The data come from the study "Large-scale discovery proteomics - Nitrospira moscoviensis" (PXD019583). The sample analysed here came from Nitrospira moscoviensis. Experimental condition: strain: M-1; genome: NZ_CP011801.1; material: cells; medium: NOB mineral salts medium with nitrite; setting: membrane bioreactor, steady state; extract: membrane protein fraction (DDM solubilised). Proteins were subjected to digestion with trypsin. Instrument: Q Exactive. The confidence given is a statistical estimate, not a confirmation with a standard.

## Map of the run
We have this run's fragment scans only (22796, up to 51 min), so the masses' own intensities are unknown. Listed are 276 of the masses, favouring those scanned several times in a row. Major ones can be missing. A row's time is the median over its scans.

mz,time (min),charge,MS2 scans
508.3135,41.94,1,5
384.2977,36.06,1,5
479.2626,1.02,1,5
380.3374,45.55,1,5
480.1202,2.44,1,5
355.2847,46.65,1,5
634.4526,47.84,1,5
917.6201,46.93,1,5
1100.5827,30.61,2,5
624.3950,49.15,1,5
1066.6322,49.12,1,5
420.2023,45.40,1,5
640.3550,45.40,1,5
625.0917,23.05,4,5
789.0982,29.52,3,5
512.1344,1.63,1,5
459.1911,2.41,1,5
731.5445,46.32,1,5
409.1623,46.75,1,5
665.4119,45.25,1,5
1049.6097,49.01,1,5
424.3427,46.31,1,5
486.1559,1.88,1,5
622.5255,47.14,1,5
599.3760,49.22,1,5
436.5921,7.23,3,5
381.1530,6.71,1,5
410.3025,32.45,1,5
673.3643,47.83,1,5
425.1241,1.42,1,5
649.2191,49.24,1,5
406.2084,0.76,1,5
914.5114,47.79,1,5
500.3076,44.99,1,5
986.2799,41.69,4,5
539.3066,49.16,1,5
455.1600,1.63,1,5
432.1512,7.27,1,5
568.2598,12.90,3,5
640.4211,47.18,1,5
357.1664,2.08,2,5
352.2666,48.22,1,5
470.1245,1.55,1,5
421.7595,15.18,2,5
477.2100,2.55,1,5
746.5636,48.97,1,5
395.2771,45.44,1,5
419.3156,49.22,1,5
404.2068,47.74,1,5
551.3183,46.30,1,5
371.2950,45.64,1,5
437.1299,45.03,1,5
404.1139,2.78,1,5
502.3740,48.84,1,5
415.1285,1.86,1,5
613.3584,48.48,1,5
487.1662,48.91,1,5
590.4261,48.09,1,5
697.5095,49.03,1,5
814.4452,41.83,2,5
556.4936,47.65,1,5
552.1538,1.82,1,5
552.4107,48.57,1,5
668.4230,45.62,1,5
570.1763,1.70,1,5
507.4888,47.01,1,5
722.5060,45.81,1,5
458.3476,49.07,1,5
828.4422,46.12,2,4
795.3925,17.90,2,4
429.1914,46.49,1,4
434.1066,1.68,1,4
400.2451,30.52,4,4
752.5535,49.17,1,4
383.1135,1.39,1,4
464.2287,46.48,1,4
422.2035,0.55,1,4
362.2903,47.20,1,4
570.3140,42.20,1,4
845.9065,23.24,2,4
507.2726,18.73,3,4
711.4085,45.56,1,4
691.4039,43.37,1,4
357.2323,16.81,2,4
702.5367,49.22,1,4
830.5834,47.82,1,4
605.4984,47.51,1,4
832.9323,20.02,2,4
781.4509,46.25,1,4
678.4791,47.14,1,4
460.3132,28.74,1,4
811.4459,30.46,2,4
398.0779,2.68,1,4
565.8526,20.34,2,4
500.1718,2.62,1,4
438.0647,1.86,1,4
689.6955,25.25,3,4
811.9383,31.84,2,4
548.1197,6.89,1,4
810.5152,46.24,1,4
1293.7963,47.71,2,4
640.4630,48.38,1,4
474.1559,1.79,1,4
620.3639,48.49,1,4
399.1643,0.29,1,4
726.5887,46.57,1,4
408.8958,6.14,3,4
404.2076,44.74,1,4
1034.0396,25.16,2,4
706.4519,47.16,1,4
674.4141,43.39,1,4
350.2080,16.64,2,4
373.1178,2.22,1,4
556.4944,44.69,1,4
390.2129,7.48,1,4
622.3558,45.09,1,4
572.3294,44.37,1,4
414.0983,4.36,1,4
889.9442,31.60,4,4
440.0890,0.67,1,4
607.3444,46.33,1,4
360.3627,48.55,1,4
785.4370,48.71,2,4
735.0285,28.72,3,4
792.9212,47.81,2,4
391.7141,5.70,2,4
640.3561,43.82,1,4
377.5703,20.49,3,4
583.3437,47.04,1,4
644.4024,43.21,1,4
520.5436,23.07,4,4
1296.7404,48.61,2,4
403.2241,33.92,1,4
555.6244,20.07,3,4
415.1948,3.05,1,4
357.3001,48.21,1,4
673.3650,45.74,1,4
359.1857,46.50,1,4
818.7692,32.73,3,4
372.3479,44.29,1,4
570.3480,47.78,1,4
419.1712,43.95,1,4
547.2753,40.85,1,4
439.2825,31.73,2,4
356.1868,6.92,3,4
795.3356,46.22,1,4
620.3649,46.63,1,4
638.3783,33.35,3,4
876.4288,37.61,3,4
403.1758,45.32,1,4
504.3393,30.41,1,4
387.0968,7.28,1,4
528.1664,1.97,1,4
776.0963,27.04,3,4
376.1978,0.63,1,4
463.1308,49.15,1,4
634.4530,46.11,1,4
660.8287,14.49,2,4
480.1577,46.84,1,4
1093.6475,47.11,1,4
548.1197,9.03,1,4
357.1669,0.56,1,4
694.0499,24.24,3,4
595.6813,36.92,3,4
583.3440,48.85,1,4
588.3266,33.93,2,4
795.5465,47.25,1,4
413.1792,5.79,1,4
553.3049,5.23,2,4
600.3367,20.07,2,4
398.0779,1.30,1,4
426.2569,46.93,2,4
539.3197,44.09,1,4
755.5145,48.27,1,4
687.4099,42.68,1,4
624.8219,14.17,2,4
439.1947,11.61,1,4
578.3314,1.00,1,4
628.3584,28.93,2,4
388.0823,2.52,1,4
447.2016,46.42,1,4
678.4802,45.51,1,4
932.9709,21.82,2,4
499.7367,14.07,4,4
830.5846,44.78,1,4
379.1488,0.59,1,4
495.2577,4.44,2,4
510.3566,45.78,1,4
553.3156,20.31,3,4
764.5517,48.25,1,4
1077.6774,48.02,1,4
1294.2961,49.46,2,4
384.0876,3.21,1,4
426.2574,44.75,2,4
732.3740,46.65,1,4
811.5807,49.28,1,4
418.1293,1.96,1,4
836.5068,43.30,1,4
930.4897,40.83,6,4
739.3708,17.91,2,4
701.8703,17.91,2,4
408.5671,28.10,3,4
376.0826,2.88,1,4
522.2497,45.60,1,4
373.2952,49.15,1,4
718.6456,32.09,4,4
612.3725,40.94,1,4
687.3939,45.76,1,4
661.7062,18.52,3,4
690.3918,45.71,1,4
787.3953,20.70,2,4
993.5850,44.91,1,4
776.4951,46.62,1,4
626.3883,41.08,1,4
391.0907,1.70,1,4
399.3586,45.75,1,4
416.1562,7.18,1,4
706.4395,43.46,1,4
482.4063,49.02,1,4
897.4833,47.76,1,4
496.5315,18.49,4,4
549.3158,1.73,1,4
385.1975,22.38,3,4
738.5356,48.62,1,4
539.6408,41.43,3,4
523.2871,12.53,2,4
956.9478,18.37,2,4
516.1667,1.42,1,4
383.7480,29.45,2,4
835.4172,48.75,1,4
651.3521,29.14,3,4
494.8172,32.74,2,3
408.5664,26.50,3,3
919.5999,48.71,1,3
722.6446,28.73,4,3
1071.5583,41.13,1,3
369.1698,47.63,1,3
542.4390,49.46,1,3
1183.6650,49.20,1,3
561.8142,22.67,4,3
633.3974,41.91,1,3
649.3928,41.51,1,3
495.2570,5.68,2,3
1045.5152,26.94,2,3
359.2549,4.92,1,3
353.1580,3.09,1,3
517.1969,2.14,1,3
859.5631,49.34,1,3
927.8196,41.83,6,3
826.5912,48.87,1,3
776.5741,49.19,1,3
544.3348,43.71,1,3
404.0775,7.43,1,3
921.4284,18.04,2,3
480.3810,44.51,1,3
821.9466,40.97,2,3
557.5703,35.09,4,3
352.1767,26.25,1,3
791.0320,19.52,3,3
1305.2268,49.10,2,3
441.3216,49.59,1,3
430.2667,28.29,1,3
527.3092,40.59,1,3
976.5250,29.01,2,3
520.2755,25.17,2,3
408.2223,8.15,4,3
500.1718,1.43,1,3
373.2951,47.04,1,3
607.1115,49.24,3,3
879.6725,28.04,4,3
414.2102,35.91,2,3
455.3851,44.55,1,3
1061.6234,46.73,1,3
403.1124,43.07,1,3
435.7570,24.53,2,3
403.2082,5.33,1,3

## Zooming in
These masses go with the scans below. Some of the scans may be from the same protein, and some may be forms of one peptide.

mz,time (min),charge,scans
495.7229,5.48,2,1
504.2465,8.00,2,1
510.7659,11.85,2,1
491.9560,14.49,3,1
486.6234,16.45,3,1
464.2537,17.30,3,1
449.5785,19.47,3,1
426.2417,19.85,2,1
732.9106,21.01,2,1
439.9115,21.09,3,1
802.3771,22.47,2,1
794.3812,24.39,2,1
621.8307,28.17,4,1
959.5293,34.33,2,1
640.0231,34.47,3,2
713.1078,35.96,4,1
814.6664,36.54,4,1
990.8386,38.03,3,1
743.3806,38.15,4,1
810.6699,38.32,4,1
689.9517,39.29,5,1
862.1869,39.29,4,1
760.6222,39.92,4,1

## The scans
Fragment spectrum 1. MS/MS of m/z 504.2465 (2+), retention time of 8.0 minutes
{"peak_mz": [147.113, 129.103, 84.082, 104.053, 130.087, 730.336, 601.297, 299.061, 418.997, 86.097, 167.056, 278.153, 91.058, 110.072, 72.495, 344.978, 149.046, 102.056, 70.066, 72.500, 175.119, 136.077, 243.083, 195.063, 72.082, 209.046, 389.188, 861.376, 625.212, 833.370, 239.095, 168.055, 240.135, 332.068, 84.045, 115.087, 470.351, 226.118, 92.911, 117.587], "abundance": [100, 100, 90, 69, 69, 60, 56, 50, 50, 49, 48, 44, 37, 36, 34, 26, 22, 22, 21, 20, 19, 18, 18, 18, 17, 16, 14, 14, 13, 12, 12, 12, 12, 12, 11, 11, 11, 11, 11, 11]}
Proposed peptides: {"ERSIDEMK": "50%"}
From: Bacterioferritin (bfrB, A0A0K2G8K8), if the peptide is right
Peak annotations: 147.113 = y1, 129.103 = y1-18, 84.082 = imm. K-17, 104.053 = imm. M, 130.087 = y1-17, 730.336 = b6, 601.297 = b5, 86.097 = imm. L/I, 278.153 = y2, 102.056 = a1, 389.188 = y3-18, 861.376 = b7, 84.045 = imm. E-18

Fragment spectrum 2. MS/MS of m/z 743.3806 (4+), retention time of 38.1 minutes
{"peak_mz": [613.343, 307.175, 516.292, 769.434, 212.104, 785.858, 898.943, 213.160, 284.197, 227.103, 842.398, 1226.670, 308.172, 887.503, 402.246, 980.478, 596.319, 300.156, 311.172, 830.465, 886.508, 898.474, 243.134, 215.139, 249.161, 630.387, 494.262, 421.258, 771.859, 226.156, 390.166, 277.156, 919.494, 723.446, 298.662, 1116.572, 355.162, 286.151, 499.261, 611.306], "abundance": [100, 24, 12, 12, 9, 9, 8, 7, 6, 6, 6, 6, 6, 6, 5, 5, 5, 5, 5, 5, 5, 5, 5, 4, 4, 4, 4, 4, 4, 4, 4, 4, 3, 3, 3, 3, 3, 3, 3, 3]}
Proposed peptides: {"SIDEM[Oxidation]KDADELIGHILYLEGVPNVQR": "90%"}
From: Bacterioferritin (bfrB, A0A0K2G8K8)
Peak annotations: 613.343 = y5, 307.175 = y5^2+, 516.292 = y4, 769.434 = y7, 212.104 = int PN, 785.858 = b14^2+, 898.943 = b16^2+, 284.197 = int LIG, 842.398 = b15^2+, 308.172 = int IGH, 402.246 = y3, 980.478 = b17^2+, 596.319 = y5-17, 300.156 = int LEG, 311.172 = int VPN, 898.474 = y8, 243.134 = int EL, 215.139 = int EL-28, 249.161 = int LY-28, 421.258 = int LIGH, 277.156 = int LY, 298.662 = y5-17^2+, 286.151 = y2-17, 499.261 = y4-17

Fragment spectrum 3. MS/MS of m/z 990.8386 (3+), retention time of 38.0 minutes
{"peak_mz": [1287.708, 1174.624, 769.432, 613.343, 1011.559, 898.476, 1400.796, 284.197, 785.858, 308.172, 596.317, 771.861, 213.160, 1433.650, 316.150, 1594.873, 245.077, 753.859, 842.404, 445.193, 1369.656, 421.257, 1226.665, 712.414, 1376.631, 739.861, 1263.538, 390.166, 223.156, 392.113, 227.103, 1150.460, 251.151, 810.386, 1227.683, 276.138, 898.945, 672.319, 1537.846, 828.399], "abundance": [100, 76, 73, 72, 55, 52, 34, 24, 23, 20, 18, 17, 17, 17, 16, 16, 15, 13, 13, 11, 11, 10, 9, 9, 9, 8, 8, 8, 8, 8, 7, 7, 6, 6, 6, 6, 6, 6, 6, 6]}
Same neutral mass as scan 2, at another charge and at about the same time. Recurring here: that scan's b14^2+, b15^2+, b16^2+, y5, y7 and y8.
Proposed peptides: {"SIDEM[Oxidation]KDADELIGHILYLEGVPNVQR": "99%"}
From: Bacterioferritin (bfrB, A0A0K2G8K8)
Peak annotations: 1287.708 = y11, 1174.624 = y10, 769.432 = y7, 613.343 = y5, 1011.559 = y9, 898.476 = y8, 1400.796 = y12, 284.197 = int LIG, 785.858 = b14^2+, 308.172 = int IGH, 596.317 = y5-17, 1433.650 = b13, 316.150 = b3, 1594.873 = y14, 245.077 = int DE, 842.404 = b15^2+, 445.193 = b4, 1369.656 = b13-64, 421.257 = int LIGH, 712.414 = y6, 1376.631 = b12, 1263.538 = b11, 223.156 = int HI-28, 392.113 = int DEM[Oxidation], 1150.460 = b10, 251.151 = int HI, 276.138 = int M[Oxidation]K, 898.945 = b16^2+, 1537.846 = y13

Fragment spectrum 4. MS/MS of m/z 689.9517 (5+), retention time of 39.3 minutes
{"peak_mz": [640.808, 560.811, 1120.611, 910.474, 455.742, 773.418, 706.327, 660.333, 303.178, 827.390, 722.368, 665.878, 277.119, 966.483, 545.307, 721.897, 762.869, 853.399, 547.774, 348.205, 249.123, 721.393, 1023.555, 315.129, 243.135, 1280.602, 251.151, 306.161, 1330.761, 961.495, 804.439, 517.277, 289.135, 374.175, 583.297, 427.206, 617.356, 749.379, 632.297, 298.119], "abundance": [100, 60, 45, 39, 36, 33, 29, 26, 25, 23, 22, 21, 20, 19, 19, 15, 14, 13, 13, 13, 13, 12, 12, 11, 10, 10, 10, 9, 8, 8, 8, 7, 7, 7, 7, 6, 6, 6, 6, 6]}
Proposed peptides: {"AEDRLHMIQADMLEWFEPLPIHIDLEQR": "99%"}
From: Putative Tn7-like transposition protein C (NITMOv2_0118, A0A0K2G6J0)
Peak annotations: 640.808 = b11^2+, 560.811 = y9^2+, 1120.611 = y9, 910.474 = y7, 455.742 = y7^2+, 773.418 = y6, 706.327 = b12^2+, 660.333 = y5, 303.178 = y2, 827.390 = b14^2+, 665.878 = y11^2+, 277.119 = int FE, 966.483 = b8, 545.307 = y4, 721.897 = y12-18^2+ M+1, 762.869 = b13^2+, 853.399 = b7, 547.774 = b9^2+, 348.205 = int PIH, 249.123 = int FE-28, 721.393 = y12-18^2+, 1023.555 = y8, 315.129 = int QAD, 243.135 = int LE, 1280.602 = b11, 251.151 = int LH, 1330.761 = y11, 961.495 = y15^2+, 374.175 = int MLE, 583.297 = b10^2+, 427.206 = b7^2+, 617.356 = y10^2+, 632.297 = b11-17^2+

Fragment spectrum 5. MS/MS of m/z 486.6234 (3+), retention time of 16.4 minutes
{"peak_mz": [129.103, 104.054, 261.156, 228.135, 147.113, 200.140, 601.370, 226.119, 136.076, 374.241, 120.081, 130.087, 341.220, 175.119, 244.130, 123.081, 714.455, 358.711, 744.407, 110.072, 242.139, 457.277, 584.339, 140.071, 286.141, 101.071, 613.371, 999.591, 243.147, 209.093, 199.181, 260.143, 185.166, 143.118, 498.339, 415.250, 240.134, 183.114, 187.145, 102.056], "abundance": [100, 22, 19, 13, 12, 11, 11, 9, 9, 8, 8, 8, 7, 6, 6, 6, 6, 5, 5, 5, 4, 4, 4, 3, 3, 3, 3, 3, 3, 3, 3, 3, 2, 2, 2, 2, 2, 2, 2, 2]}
Proposed peptides: {"MKAKEGVINLLNK": "99%"}
From: Bacterioferritin (bfrB, A0A0K2G8K8)
Peak annotations: 129.103 = y1-18, 104.054 = imm. M, 261.156 = y2, 147.113 = y1, 601.370 = y5, 374.241 = y3, 130.087 = y1-17, 341.220 = int INL, 244.130 = y2-17, 714.455 = y6, 744.407 = b7, 457.277 = int KAKE, 584.339 = y5-17, 286.141 = int EGV, 999.591 = y9, 243.147 = y2-18, 260.143 = b2, 102.056 = imm. E

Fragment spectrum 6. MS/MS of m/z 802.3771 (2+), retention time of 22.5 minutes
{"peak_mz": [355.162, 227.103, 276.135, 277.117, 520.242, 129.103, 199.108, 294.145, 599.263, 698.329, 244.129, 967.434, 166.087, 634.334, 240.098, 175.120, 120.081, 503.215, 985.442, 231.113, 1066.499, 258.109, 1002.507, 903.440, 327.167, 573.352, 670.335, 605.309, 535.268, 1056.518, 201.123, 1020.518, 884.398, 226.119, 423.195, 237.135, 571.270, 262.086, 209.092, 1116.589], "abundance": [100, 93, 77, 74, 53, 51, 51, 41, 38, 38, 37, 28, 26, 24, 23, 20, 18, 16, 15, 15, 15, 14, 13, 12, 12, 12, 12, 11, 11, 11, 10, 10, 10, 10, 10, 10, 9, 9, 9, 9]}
Proposed peptides: {"M[Oxidation]NTVHVGETVPEQF": "98%"}
From: Bacterioferritin (bfrB, A0A0K2G8K8)
Peak annotations: 355.162 = int PEQ, 276.135 = y2-18, 277.117 = y2-17, 520.242 = y4, 294.145 = y2, 599.263 = b5, 698.329 = b6, 967.434 = b9-18, 166.087 = y1, 634.334 = b6-64, 120.081 = imm. F, 503.215 = y4-17, 985.442 = b9, 1066.499 = b10-18, 670.335 = a6, 535.268 = b5-64, 1020.518 = b10-64, 884.398 = b8, 423.195 = y3, 571.270 = a5, 262.086 = b2

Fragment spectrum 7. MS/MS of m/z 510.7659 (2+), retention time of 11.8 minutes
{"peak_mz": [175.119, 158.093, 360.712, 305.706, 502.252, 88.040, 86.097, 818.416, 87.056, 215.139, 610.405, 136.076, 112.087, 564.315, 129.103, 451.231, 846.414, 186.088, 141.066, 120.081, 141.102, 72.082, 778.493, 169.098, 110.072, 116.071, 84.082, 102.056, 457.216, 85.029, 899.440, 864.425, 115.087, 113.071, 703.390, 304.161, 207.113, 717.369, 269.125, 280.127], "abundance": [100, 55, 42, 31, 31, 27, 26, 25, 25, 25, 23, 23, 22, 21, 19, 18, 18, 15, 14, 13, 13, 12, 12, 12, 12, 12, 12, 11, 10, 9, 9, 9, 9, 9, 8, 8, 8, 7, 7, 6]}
Proposed peptides: {"NADRLFER": "99%"}
From: Lipoprotein (NITMOv2_3178, A0A0K2GG27)
Peak annotations: 175.119 = y1, 158.093 = a2, 360.712 = y5^2+, 502.252 = p-17^2+, 88.040 = imm. D, 86.097 = imm. L/I, 818.416 = y6-17, 87.056 = a1, 112.087 = imm. R-17, 564.315 = y4, 451.231 = y3, 846.414 = b7, 186.088 = b2, 120.081 = imm. F, 102.056 = imm. E, 457.216 = b4, 703.390 = y5-17, 304.161 = y2, 717.369 = b6

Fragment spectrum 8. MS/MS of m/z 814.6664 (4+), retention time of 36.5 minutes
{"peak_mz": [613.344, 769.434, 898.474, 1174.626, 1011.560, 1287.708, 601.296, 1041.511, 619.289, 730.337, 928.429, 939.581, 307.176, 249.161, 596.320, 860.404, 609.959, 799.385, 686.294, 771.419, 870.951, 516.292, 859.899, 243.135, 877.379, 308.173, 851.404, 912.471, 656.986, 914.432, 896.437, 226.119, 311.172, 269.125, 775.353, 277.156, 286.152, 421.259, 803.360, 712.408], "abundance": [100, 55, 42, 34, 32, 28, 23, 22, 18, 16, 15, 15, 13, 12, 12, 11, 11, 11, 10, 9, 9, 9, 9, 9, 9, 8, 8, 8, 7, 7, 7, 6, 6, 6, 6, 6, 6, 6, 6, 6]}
Against scan 3, this peptide measures about 285.14 Da heavier. The peaks in common include that scan's y5, y6, y7, y8, y9, y10 and y11. Shifted by that mass, divided by the ion's charge: scan 3's b3 to 601.296 (b5 here), b4 to 730.337 (b6 here), b14^2+ to 928.429 (b16^2+ here), b16^2+ to 1041.511 (b18^2+ here).
Proposed peptides: {"ERSIDEM[Oxidation]KDADELIGHILYLEGVPNVQR": "99%"}
From: Bacterioferritin (bfrB, A0A0K2G8K8)
Peak annotations: 613.344 = y5, 769.434 = y7, 898.474 = y8, 1174.626 = y10, 1011.560 = y9, 1287.708 = y11, 601.296 = b5, 1041.511 = b18^2+, 619.289 = b16^3+, 730.337 = b6, 928.429 = b16^2+, 307.176 = y5^2+, 249.161 = int LY-28, 596.320 = y5-17, 860.404 = b15^2+ M+1, 516.292 = y4, 859.899 = b15^2+, 243.135 = int EL, 877.379 = b7, 308.173 = int IGH, 656.986 = b17^3+, 311.172 = int VPN, 269.125 = b2-17, 277.156 = int LY, 286.152 = b2, 421.259 = int LIGH, 712.408 = y6

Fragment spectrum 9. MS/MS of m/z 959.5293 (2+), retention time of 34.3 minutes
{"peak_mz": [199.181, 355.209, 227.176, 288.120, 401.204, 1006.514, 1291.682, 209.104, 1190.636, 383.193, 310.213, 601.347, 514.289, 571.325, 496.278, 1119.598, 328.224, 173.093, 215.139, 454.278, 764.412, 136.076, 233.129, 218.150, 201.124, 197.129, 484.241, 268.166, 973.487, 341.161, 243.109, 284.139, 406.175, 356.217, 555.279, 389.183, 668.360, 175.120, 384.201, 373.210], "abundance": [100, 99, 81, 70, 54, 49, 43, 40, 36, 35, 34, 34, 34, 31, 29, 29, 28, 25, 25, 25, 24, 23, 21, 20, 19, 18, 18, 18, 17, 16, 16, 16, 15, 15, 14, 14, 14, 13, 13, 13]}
Proposed peptides: {"ILTADLTAINQYFVHAK": "99%"}
From: Bacterioferritin (bfrB, A0A0K2G8K8)
Peak annotations: 199.181 = a2, 355.209 = y3, 227.176 = b2, 288.120 = int TAD, 401.204 = int LTAD, 1006.514 = y8, 1291.682 = y11, 209.104 = int HA, 1190.636 = y10, 310.213 = b3-18, 601.347 = y5, 514.289 = b5, 496.278 = b5-18, 1119.598 = y9, 328.224 = b3, 173.093 = int TA, 215.139 = int LT, 454.278 = y4, 764.412 = y6, 136.076 = imm. Y, 218.150 = y2, 201.124 = y2-17, 197.129 = int LT-18, 243.109 = int NQ, 406.175 = int NQY, 384.201 = int FVH

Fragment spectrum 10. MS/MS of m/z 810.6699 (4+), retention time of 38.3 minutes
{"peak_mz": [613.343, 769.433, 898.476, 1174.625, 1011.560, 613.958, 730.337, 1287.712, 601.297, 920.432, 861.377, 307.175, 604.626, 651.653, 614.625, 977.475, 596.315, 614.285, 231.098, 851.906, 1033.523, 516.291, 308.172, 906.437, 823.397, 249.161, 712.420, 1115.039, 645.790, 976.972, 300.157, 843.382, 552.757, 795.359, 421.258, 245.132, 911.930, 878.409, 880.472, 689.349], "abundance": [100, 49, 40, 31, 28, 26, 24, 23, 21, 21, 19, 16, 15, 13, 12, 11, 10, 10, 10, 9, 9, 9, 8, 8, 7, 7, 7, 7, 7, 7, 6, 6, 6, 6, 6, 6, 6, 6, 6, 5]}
Against scan 8, this peptide measures about 15.99 Da lighter. The peaks in common include that scan's y5, y5^2+, y6, y7, y8, y9, y10 and y11. Shifted by that mass, divided by the ion's charge: scan 8's b7 to 861.377, b15^2+ to 851.906, b16^2+ to 920.432, b16^3+ to 613.958, b17^3+ to 651.653.
Proposed peptides: {"ERSIDEMKDADELIGHILYLEGVPNVQR": "99%"}
From: Bacterioferritin (bfrB, A0A0K2G8K8)
Peak annotations: 613.343 = y5, 769.433 = y7, 898.476 = y8, 1174.625 = y10, 1011.560 = y9, 613.958 = b16^3+, 730.337 = b6, 1287.712 = y11, 601.297 = b5, 920.432 = b16^2+, 861.377 = b7, 307.175 = y5^2+, 651.653 = b17^3+, 977.475 = b17^2+ M+1, 596.315 = y5-17, 851.906 = b15^2+, 1033.523 = b18^2+, 516.291 = y4, 308.172 = int IGH, 823.397 = b14^2+, 712.420 = y6, 1115.039 = b19^2+, 645.790 = b11^2+, 976.972 = b17^2+, 300.157 = int LEG, 552.757 = b9^2+, 421.258 = int LIGH, 911.930 = b16-17^2+, 880.472 = y8-18, 689.349 = b18^3+

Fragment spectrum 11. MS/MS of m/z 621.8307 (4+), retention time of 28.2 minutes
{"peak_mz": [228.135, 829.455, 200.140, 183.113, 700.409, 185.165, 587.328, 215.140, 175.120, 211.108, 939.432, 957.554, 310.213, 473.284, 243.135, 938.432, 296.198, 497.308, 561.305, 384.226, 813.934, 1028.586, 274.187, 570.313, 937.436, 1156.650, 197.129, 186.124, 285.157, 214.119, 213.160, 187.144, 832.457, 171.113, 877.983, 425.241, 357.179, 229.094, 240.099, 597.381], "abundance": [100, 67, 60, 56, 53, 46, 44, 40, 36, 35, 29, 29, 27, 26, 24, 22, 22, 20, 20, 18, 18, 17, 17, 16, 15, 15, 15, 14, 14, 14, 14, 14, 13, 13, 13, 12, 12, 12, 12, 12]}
Proposed peptides: {"LNLEEMKNNLEQAKELNAQVR": "99%"}
From: Lipoprotein (NITMOv2_3178, A0A0K2GG27)
Peak annotations: 228.135 = b2, 829.455 = y7, 200.140 = a2, 700.409 = y6, 587.328 = y5, 215.140 = int LE-28, 175.120 = y1, 211.108 = b2-17, 957.554 = y8, 473.284 = y4, 243.135 = int LE, 813.934 = y14^2+, 1028.586 = y9, 274.187 = y2, 570.313 = y10-17^2+, 1156.650 = y10, 877.983 = y15^2+, 357.179 = int NLE, 229.094 = int NN

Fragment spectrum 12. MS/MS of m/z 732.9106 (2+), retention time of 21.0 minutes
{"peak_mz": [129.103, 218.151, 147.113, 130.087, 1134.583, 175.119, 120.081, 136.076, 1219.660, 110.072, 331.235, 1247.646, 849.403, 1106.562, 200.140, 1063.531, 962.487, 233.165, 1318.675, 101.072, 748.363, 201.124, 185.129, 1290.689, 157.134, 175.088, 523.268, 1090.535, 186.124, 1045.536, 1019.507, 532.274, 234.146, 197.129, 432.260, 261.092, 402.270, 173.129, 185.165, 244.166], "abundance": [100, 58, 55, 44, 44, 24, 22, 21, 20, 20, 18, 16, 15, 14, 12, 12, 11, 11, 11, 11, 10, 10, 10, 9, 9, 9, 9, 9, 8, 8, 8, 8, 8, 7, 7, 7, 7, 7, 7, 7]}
Proposed peptides: {"IFSREDTITALAK": "99%"}
From: Putative Tn7-like transposition protein C (NITMOv2_0118, A0A0K2G6J0)
Peak annotations: 129.103 = y1-18, 218.151 = y2, 147.113 = y1, 130.087 = y1-17, 1134.583 = b10, 120.081 = imm. F, 1219.660 = a11, 331.235 = y3, 1247.646 = b11, 849.403 = b7, 200.140 = y2-18, 1063.531 = b9, 962.487 = b8, 233.165 = a2, 1318.675 = b12, 748.363 = b6, 201.124 = y2-17, 185.129 = int AL, 157.134 = int AL-28, 523.268 = b9-18^2+, 1045.536 = b9-18, 532.274 = b9^2+, 402.270 = y4

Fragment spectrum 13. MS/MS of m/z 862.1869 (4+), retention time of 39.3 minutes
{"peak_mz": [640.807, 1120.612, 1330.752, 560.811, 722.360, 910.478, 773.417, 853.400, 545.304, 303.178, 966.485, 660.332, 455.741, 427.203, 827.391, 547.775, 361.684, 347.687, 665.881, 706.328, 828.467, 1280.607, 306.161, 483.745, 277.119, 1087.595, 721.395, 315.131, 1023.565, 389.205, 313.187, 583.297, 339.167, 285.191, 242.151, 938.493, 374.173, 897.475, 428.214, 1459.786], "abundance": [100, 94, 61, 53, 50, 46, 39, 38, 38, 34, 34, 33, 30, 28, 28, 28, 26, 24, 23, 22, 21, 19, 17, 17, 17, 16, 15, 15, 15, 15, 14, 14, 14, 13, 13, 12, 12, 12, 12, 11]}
The same neutral mass as scan 4, at another charge and at about the same time. The peaks in common include that scan's y6, y7, y7^2+, y8, y9, y9^2+, y11 and y11^2+.
Proposed peptides: {"AEDRLHMIQADMLEWFEPLPIHIDLEQR": "99%"}
From: Putative Tn7-like transposition protein C (NITMOv2_0118, A0A0K2G6J0)
Peak annotations: 640.807 = b11^2+, 1120.612 = y9, 1330.752 = y11, 560.811 = y9^2+, 722.360 = b6, 910.478 = y7, 773.417 = y6, 853.400 = b7, 545.304 = y4, 303.178 = y2, 966.485 = b8, 660.332 = y5, 455.741 = y7^2+, 427.203 = b7^2+, 827.391 = b14^2+, 547.775 = b9^2+, 361.684 = b6^2+, 665.881 = y11^2+, 706.328 = b12^2+, 1280.607 = b11, 483.745 = b8^2+, 277.119 = int FE, 721.395 = y12-18^2+, 315.131 = int QAD, 1023.565 = y8, 313.187 = int IQA, 583.297 = b10^2+, 242.151 = int IQ, 938.493 = a8, 374.173 = int MLE, 428.214 = int IQAD, 1459.786 = y12

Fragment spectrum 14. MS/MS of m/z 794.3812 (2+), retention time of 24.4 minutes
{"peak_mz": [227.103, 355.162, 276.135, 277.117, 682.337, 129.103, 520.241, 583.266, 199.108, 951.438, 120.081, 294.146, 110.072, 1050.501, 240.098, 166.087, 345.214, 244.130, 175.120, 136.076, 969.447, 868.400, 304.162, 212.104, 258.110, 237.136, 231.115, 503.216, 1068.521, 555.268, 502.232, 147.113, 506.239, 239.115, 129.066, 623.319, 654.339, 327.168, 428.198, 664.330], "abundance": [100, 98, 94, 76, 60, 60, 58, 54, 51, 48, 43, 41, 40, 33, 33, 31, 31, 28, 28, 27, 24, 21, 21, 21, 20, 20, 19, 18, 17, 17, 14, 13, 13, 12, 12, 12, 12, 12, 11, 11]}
Against scan 6, this peptide measures about 15.99 Da lighter. Recurring here: that scan's y1, y2 and y4. Shifted by that mass: scan 6's b5 to 583.266, b6 to 682.337, b8 to 868.400, b9 to 969.447.
Proposed peptides: {"MNTVHVGETVPEQF": "99%"}
From: Bacterioferritin (bfrB, A0A0K2G8K8)
Peak annotations: 227.103 = int PE, 355.162 = int PEQ, 276.135 = y2-18, 277.117 = y2-17, 682.337 = b6, 520.241 = y4, 583.266 = b5, 199.108 = int PE-28, 951.438 = b9-18, 120.081 = imm. F, 294.146 = y2, 110.072 = imm. H, 1050.501 = b10-18, 240.098 = int EQ-18, 166.087 = y1, 969.447 = b9, 868.400 = b8, 258.110 = int EQ, 237.136 = int VH, 503.216 = y4-17, 1068.521 = b10, 555.268 = a5, 502.232 = y4-18, 654.339 = a6, 428.198 = b4-18, 664.330 = b6-18

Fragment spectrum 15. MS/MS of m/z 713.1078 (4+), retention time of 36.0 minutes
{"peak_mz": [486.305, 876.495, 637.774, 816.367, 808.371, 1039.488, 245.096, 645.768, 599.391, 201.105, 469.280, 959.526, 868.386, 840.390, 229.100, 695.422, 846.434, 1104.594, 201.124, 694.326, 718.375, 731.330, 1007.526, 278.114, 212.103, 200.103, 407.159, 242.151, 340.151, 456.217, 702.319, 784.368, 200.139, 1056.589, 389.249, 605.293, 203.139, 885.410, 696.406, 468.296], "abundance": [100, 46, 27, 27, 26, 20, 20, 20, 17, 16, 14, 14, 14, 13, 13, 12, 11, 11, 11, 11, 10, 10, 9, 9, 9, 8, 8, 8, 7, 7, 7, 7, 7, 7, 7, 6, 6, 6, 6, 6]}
Proposed peptides: {"GRWEMAHYQDLLDIPM[Oxidation]YNIPTIR at M+1": "60%", "GRWEM[Oxidation]AHYQDLLDIPMYNIPTIR at M+1": "25%"}
Same sequence; the site is what is uncertain.
From: Putative Tn7-like transposition protein C (NITMOv2_0118, A0A0K2G6J0)
Peak annotations (first sequence): 486.305 = y4, 876.495 = y7, 637.774 = b10^2+, 808.371 = b13^2+, 245.096 = int PM[Oxidation], 599.391 = y5, 469.280 = y4-17, 959.526 = y8-64, 868.386 = b7, 840.390 = a7, 695.422 = y6-18, 731.330 = b6, 278.114 = int YN, 407.159 = int YQD, 1056.589 = y9-64, 389.249 = y3, 696.406 = y6-17, 468.296 = y4-18

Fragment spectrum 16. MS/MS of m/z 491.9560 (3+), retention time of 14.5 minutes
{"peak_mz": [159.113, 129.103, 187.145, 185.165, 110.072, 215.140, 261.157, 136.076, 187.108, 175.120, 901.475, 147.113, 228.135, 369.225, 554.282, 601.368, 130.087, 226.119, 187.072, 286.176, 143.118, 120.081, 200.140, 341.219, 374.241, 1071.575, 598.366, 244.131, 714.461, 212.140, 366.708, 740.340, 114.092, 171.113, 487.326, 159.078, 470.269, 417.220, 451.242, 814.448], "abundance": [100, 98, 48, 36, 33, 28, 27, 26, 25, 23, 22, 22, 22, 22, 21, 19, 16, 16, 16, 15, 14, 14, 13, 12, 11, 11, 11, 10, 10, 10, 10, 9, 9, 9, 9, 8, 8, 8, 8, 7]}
Compared with scan 5, the neutral mass is about 16.00 Da heavier. Recurring here: scan 5's y1, y2, y3 and y5.
Proposed peptides: {"M[Oxidation]KAKEGVINLLNK": "90%"}
From: Bacterioferritin (bfrB, A0A0K2G8K8)
Peak annotations: 129.103 = y1-18, 261.157 = y2, 147.113 = y1, 601.368 = y5, 130.087 = y1-17, 374.241 = y3, 244.131 = y2-17, 212.140 = b2-64, 487.326 = y4
Apparently also in the isolation window: SVTLAVSTDKTPPR, 3+, precursor 491.28. Ions: 175.120 = y1, 187.108 = b2, 369.225 = y3, 598.366 = y5, 814.448 = y7, 901.475 = y8

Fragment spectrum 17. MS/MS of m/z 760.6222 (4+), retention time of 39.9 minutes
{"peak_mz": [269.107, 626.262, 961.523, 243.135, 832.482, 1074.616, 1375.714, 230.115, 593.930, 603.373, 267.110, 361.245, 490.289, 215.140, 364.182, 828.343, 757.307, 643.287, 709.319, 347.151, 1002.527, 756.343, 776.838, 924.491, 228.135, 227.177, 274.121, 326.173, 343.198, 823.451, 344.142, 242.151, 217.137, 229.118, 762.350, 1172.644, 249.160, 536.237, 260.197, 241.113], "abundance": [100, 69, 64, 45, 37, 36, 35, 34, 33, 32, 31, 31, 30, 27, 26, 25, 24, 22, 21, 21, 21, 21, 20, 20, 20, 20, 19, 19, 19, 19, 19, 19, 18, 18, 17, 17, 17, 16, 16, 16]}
Proposed peptides: {"HMLEDMAKDVDEHIDWIETQLETIK": "99%"}
From: Bacterioferritin (bfrB, A0A0K2G8K8)
Peak annotations: 269.107 = b2, 626.262 = b5, 961.523 = y8, 243.135 = int LE, 832.482 = y7, 1074.616 = y9, 1375.714 = y11, 230.115 = int TQ, 593.930 = b15^3+, 603.373 = y5, 267.110 = int EH, 361.245 = y3, 490.289 = y4, 215.140 = int TI, 364.182 = b3-18, 828.343 = b7, 757.307 = b6, 643.287 = b11^2+, 343.198 = int KDV, 242.151 = int QL, 229.118 = int ID, 536.237 = b9^2+, 260.197 = y2, 241.113 = a2

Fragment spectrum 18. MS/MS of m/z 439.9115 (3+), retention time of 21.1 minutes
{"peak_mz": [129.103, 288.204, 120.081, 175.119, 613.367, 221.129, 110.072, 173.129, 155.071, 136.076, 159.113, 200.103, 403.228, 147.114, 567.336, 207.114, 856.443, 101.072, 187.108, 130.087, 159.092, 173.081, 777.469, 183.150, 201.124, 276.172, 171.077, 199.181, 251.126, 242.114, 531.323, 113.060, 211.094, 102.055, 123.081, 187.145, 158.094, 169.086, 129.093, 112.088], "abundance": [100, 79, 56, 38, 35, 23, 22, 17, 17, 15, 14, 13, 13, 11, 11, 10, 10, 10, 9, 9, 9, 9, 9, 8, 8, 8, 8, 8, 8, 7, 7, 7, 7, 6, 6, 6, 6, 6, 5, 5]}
Proposed peptides: {"VSFKQDPLDIR": "99%"}
From: histidine kinase (NITMOv2_0714, A0A0K2G890)
Peak annotations: 288.204 = y2, 120.081 = imm. F, 175.119 = y1, 613.367 = y5, 159.113 = a2, 403.228 = y3, 101.072 = imm. Q, 187.108 = b2, 158.094 = y1-17, 112.088 = imm. R-17

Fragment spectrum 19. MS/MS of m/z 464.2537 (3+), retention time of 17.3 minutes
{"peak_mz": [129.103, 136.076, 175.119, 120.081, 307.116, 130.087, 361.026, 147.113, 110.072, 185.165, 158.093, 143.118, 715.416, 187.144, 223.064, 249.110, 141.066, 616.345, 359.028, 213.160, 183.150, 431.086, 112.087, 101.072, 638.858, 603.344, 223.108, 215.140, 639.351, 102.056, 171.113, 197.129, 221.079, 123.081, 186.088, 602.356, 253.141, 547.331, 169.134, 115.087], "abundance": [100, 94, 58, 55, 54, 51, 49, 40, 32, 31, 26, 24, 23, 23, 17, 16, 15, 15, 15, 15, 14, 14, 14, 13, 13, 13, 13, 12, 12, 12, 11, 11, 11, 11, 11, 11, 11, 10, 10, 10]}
Proposed peptides: {"NADRLFERLEK": "90%"}
From: Lipoprotein (NITMOv2_3178, A0A0K2GG27)
Peak annotations: 129.103 = y1-18, 120.081 = imm. F, 130.087 = y1-17, 147.113 = y1, 158.093 = a2, 112.087 = imm. R-17, 638.858 = y10^2+, 603.344 = y9^2+, 102.056 = imm. E, 186.088 = b2

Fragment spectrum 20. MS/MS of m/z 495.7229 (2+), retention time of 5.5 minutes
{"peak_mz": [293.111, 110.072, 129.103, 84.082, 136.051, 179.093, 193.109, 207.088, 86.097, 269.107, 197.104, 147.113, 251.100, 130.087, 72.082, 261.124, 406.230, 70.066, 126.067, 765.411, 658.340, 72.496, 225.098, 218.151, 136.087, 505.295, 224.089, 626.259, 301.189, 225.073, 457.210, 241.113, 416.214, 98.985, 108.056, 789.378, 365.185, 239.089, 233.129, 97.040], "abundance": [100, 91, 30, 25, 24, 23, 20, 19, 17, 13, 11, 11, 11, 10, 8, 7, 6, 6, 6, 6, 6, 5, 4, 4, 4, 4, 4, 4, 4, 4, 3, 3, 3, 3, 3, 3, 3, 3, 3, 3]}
Proposed peptides: {"HMLEDM[Oxidation]AK": "99%"}
From: Bacterioferritin (bfrB, A0A0K2G8K8)
Peak annotations: 110.072 = imm. H, 129.103 = y1-18, 84.082 = imm. K-17, 86.097 = imm. L/I, 269.107 = b2, 147.113 = y1, 251.100 = b2-18, 130.087 = y1-17, 658.340 = y6-64, 218.151 = y2, 626.259 = b5, 301.189 = y3-64, 241.113 = a2, 416.214 = y4-64, 789.378 = y7-64, 365.185 = y3

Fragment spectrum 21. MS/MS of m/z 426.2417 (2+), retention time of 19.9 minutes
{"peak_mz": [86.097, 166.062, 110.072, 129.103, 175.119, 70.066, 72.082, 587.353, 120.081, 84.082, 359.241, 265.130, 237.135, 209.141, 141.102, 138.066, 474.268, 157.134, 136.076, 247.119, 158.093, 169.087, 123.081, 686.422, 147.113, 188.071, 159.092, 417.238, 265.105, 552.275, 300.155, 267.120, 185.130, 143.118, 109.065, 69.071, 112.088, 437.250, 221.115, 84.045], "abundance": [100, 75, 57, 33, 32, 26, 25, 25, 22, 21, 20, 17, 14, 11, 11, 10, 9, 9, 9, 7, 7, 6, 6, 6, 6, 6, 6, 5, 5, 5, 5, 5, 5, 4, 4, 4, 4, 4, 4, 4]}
Proposed peptides: {"[Formyl]-HVLDALR": "90%"}
From: Putative Tn7-like transposition protein C (NITMOv2_0118, A0A0K2G6J0)
Peak annotations: 86.097 = imm. L/I, 166.062 = b1, 110.072 = imm. H, 175.119 = y1, 72.082 = imm. V, 587.353 = y5, 359.241 = y3, 265.130 = b2, 237.135 = a2, 138.066 = a1, 474.268 = y4, 157.134 = int AL-28, 158.093 = y1-17, 686.422 = y6, 417.238 = p-18^2+, 300.155 = int LDA, 185.130 = int AL, 112.088 = imm. R-17

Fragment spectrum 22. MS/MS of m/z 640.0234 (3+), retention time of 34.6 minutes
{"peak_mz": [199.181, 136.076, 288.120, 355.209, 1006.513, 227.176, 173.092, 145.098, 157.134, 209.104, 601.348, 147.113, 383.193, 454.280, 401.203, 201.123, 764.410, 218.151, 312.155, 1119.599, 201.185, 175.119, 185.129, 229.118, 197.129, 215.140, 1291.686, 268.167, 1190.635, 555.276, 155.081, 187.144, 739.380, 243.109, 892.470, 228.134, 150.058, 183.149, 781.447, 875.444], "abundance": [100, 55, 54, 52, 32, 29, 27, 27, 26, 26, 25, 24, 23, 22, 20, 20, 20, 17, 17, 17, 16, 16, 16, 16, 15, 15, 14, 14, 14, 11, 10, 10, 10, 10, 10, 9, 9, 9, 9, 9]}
The same neutral mass as scan 9, in a different charge state and at about the same time. Shared peaks include scan 9's y3, y4, y5, y6, y8, y9, y10 and y11.
Proposed peptides: {"ILTADLTAINQYFVHAK": "99%"}
From: Bacterioferritin (bfrB, A0A0K2G8K8)
Peak annotations: 199.181 = a2, 136.076 = imm. Y, 288.120 = int TAD, 355.209 = y3, 1006.513 = y8, 227.176 = b2, 173.092 = int TA, 145.098 = int TA-28, 157.134 = int AI-28, 209.104 = int HA, 601.348 = y5, 147.113 = y1, 454.280 = y4, 401.203 = int LTAD, 201.123 = y2-17, 764.410 = y6, 218.151 = y2, 1119.599 = y9, 185.129 = int AI, 229.118 = int DL, 197.129 = int LT-18, 215.140 = int LT, 1291.686 = y11, 1190.635 = y10, 155.081 = int TA-18, 187.144 = int LT-28, 243.109 = int NQ, 892.470 = y7, 228.134 = int IN, 781.447 = b8-18, 875.444 = y7-17

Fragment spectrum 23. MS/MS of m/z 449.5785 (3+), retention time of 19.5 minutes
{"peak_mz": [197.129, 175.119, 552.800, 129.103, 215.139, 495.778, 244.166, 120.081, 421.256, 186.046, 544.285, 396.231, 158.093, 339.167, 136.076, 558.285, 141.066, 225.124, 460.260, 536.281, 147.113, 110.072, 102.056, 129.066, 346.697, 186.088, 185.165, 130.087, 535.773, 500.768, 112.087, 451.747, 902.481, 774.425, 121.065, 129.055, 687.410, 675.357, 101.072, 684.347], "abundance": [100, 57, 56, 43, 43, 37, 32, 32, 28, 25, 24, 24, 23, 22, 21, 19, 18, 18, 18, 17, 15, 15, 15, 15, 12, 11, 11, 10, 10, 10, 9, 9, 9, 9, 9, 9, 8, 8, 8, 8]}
Proposed peptides: {"ELNAQVRDFVR": "99%"}
From: Lipoprotein (NITMOv2_3178, A0A0K2GG27)
Peak annotations: 175.119 = y1, 552.800 = y9^2+, 215.139 = a2, 495.778 = y8^2+, 120.081 = imm. F, 421.256 = y3, 544.285 = y9-17^2+, 396.231 = y6^2+, 158.093 = y1-17, 339.167 = b3-18, 225.124 = b2-18, 460.260 = y7^2+, 536.281 = y4, 102.056 = a1, 346.697 = y5^2+, 186.088 = int NA, 112.087 = imm. R-17, 451.747 = y7-17^2+, 902.481 = y7-17, 774.425 = y6-17, 675.357 = y5-17, 101.072 = imm. Q

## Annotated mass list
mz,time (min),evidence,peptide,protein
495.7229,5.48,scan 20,HMLEDM[Oxidation]AK,bfrB
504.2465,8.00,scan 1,ERSIDEMK (uncertain),"bfrB, if the peptide is right"
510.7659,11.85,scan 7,NADRLFER,Lipoprotein (A0A0K2GG27)
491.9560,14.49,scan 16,M[Oxidation]KAKEGVINLLNK,bfrB
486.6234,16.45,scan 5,MKAKEGVINLLNK,bfrB
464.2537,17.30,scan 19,NADRLFERLEK,Lipoprotein (A0A0K2GG27)
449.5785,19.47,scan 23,ELNAQVRDFVR,Lipoprotein (A0A0K2GG27)
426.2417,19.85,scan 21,[Formyl]-HVLDALR,Putative Tn7-like transposition protein C (A0A0K2G6J0)
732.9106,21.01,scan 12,IFSREDTITALAK,Putative Tn7-like transposition protein C (A0A0K2G6J0)
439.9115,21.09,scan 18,VSFKQDPLDIR,histidine kinase (A0A0K2G890)
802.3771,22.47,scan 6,M[Oxidation]NTVHVGETVPEQF,bfrB
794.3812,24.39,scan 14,MNTVHVGETVPEQF,bfrB
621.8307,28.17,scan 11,LNLEEMKNNLEQAKELNAQVR,Lipoprotein (A0A0K2GG27)
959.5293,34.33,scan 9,ILTADLTAINQYFVHAK,bfrB
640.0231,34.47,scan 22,ILTADLTAINQYFVHAK,bfrB
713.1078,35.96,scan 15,GRWEMAHYQDLLDIPM[Oxidation]YNIPTIR at M+1 (site uncertain),Putative Tn7-like transposition protein C (A0A0K2G6J0)
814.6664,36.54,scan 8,ERSIDEM[Oxidation]KDADELIGHILYLEGVPNVQR,bfrB
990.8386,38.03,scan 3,SIDEM[Oxidation]KDADELIGHILYLEGVPNVQR,bfrB
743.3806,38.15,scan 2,SIDEM[Oxidation]KDADELIGHILYLEGVPNVQR,bfrB
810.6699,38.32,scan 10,ERSIDEMKDADELIGHILYLEGVPNVQR,bfrB
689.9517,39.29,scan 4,AEDRLHMIQADMLEWFEPLPIHIDLEQR,Putative Tn7-like transposition protein C (A0A0K2G6J0)
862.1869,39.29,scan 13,AEDRLHMIQADMLEWFEPLPIHIDLEQR,Putative Tn7-like transposition protein C (A0A0K2G6J0)
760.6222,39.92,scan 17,HMLEDMAKDVDEHIDWIETQLETIK,bfrB

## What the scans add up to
- Scans 2, 3, 5, 6, 8, 9, 10, 14, 16, 17, 20 and 22: 7 peptides of Bacterioferritin (bfrB, A0A0K2G8K8). These scans cover residues 1-30, 46-87 and 118-142 of its 158 residues. Scan 1 may belong here too.
- Scans 4, 12, 13, 15 and 21: 4 peptides of Putative Tn7-like transposition protein C (NITMOv2_0118, A0A0K2G6J0). These scans cover residues 14-36, 41-53, 66-93 and 394-400 of its 530 residues.
- Scans 7, 11, 19 and 23: 4 peptides of Lipoprotein (NITMOv2_3178, A0A0K2GG27). These scans cover residues 144-168 and 170-180 of its 188 residues.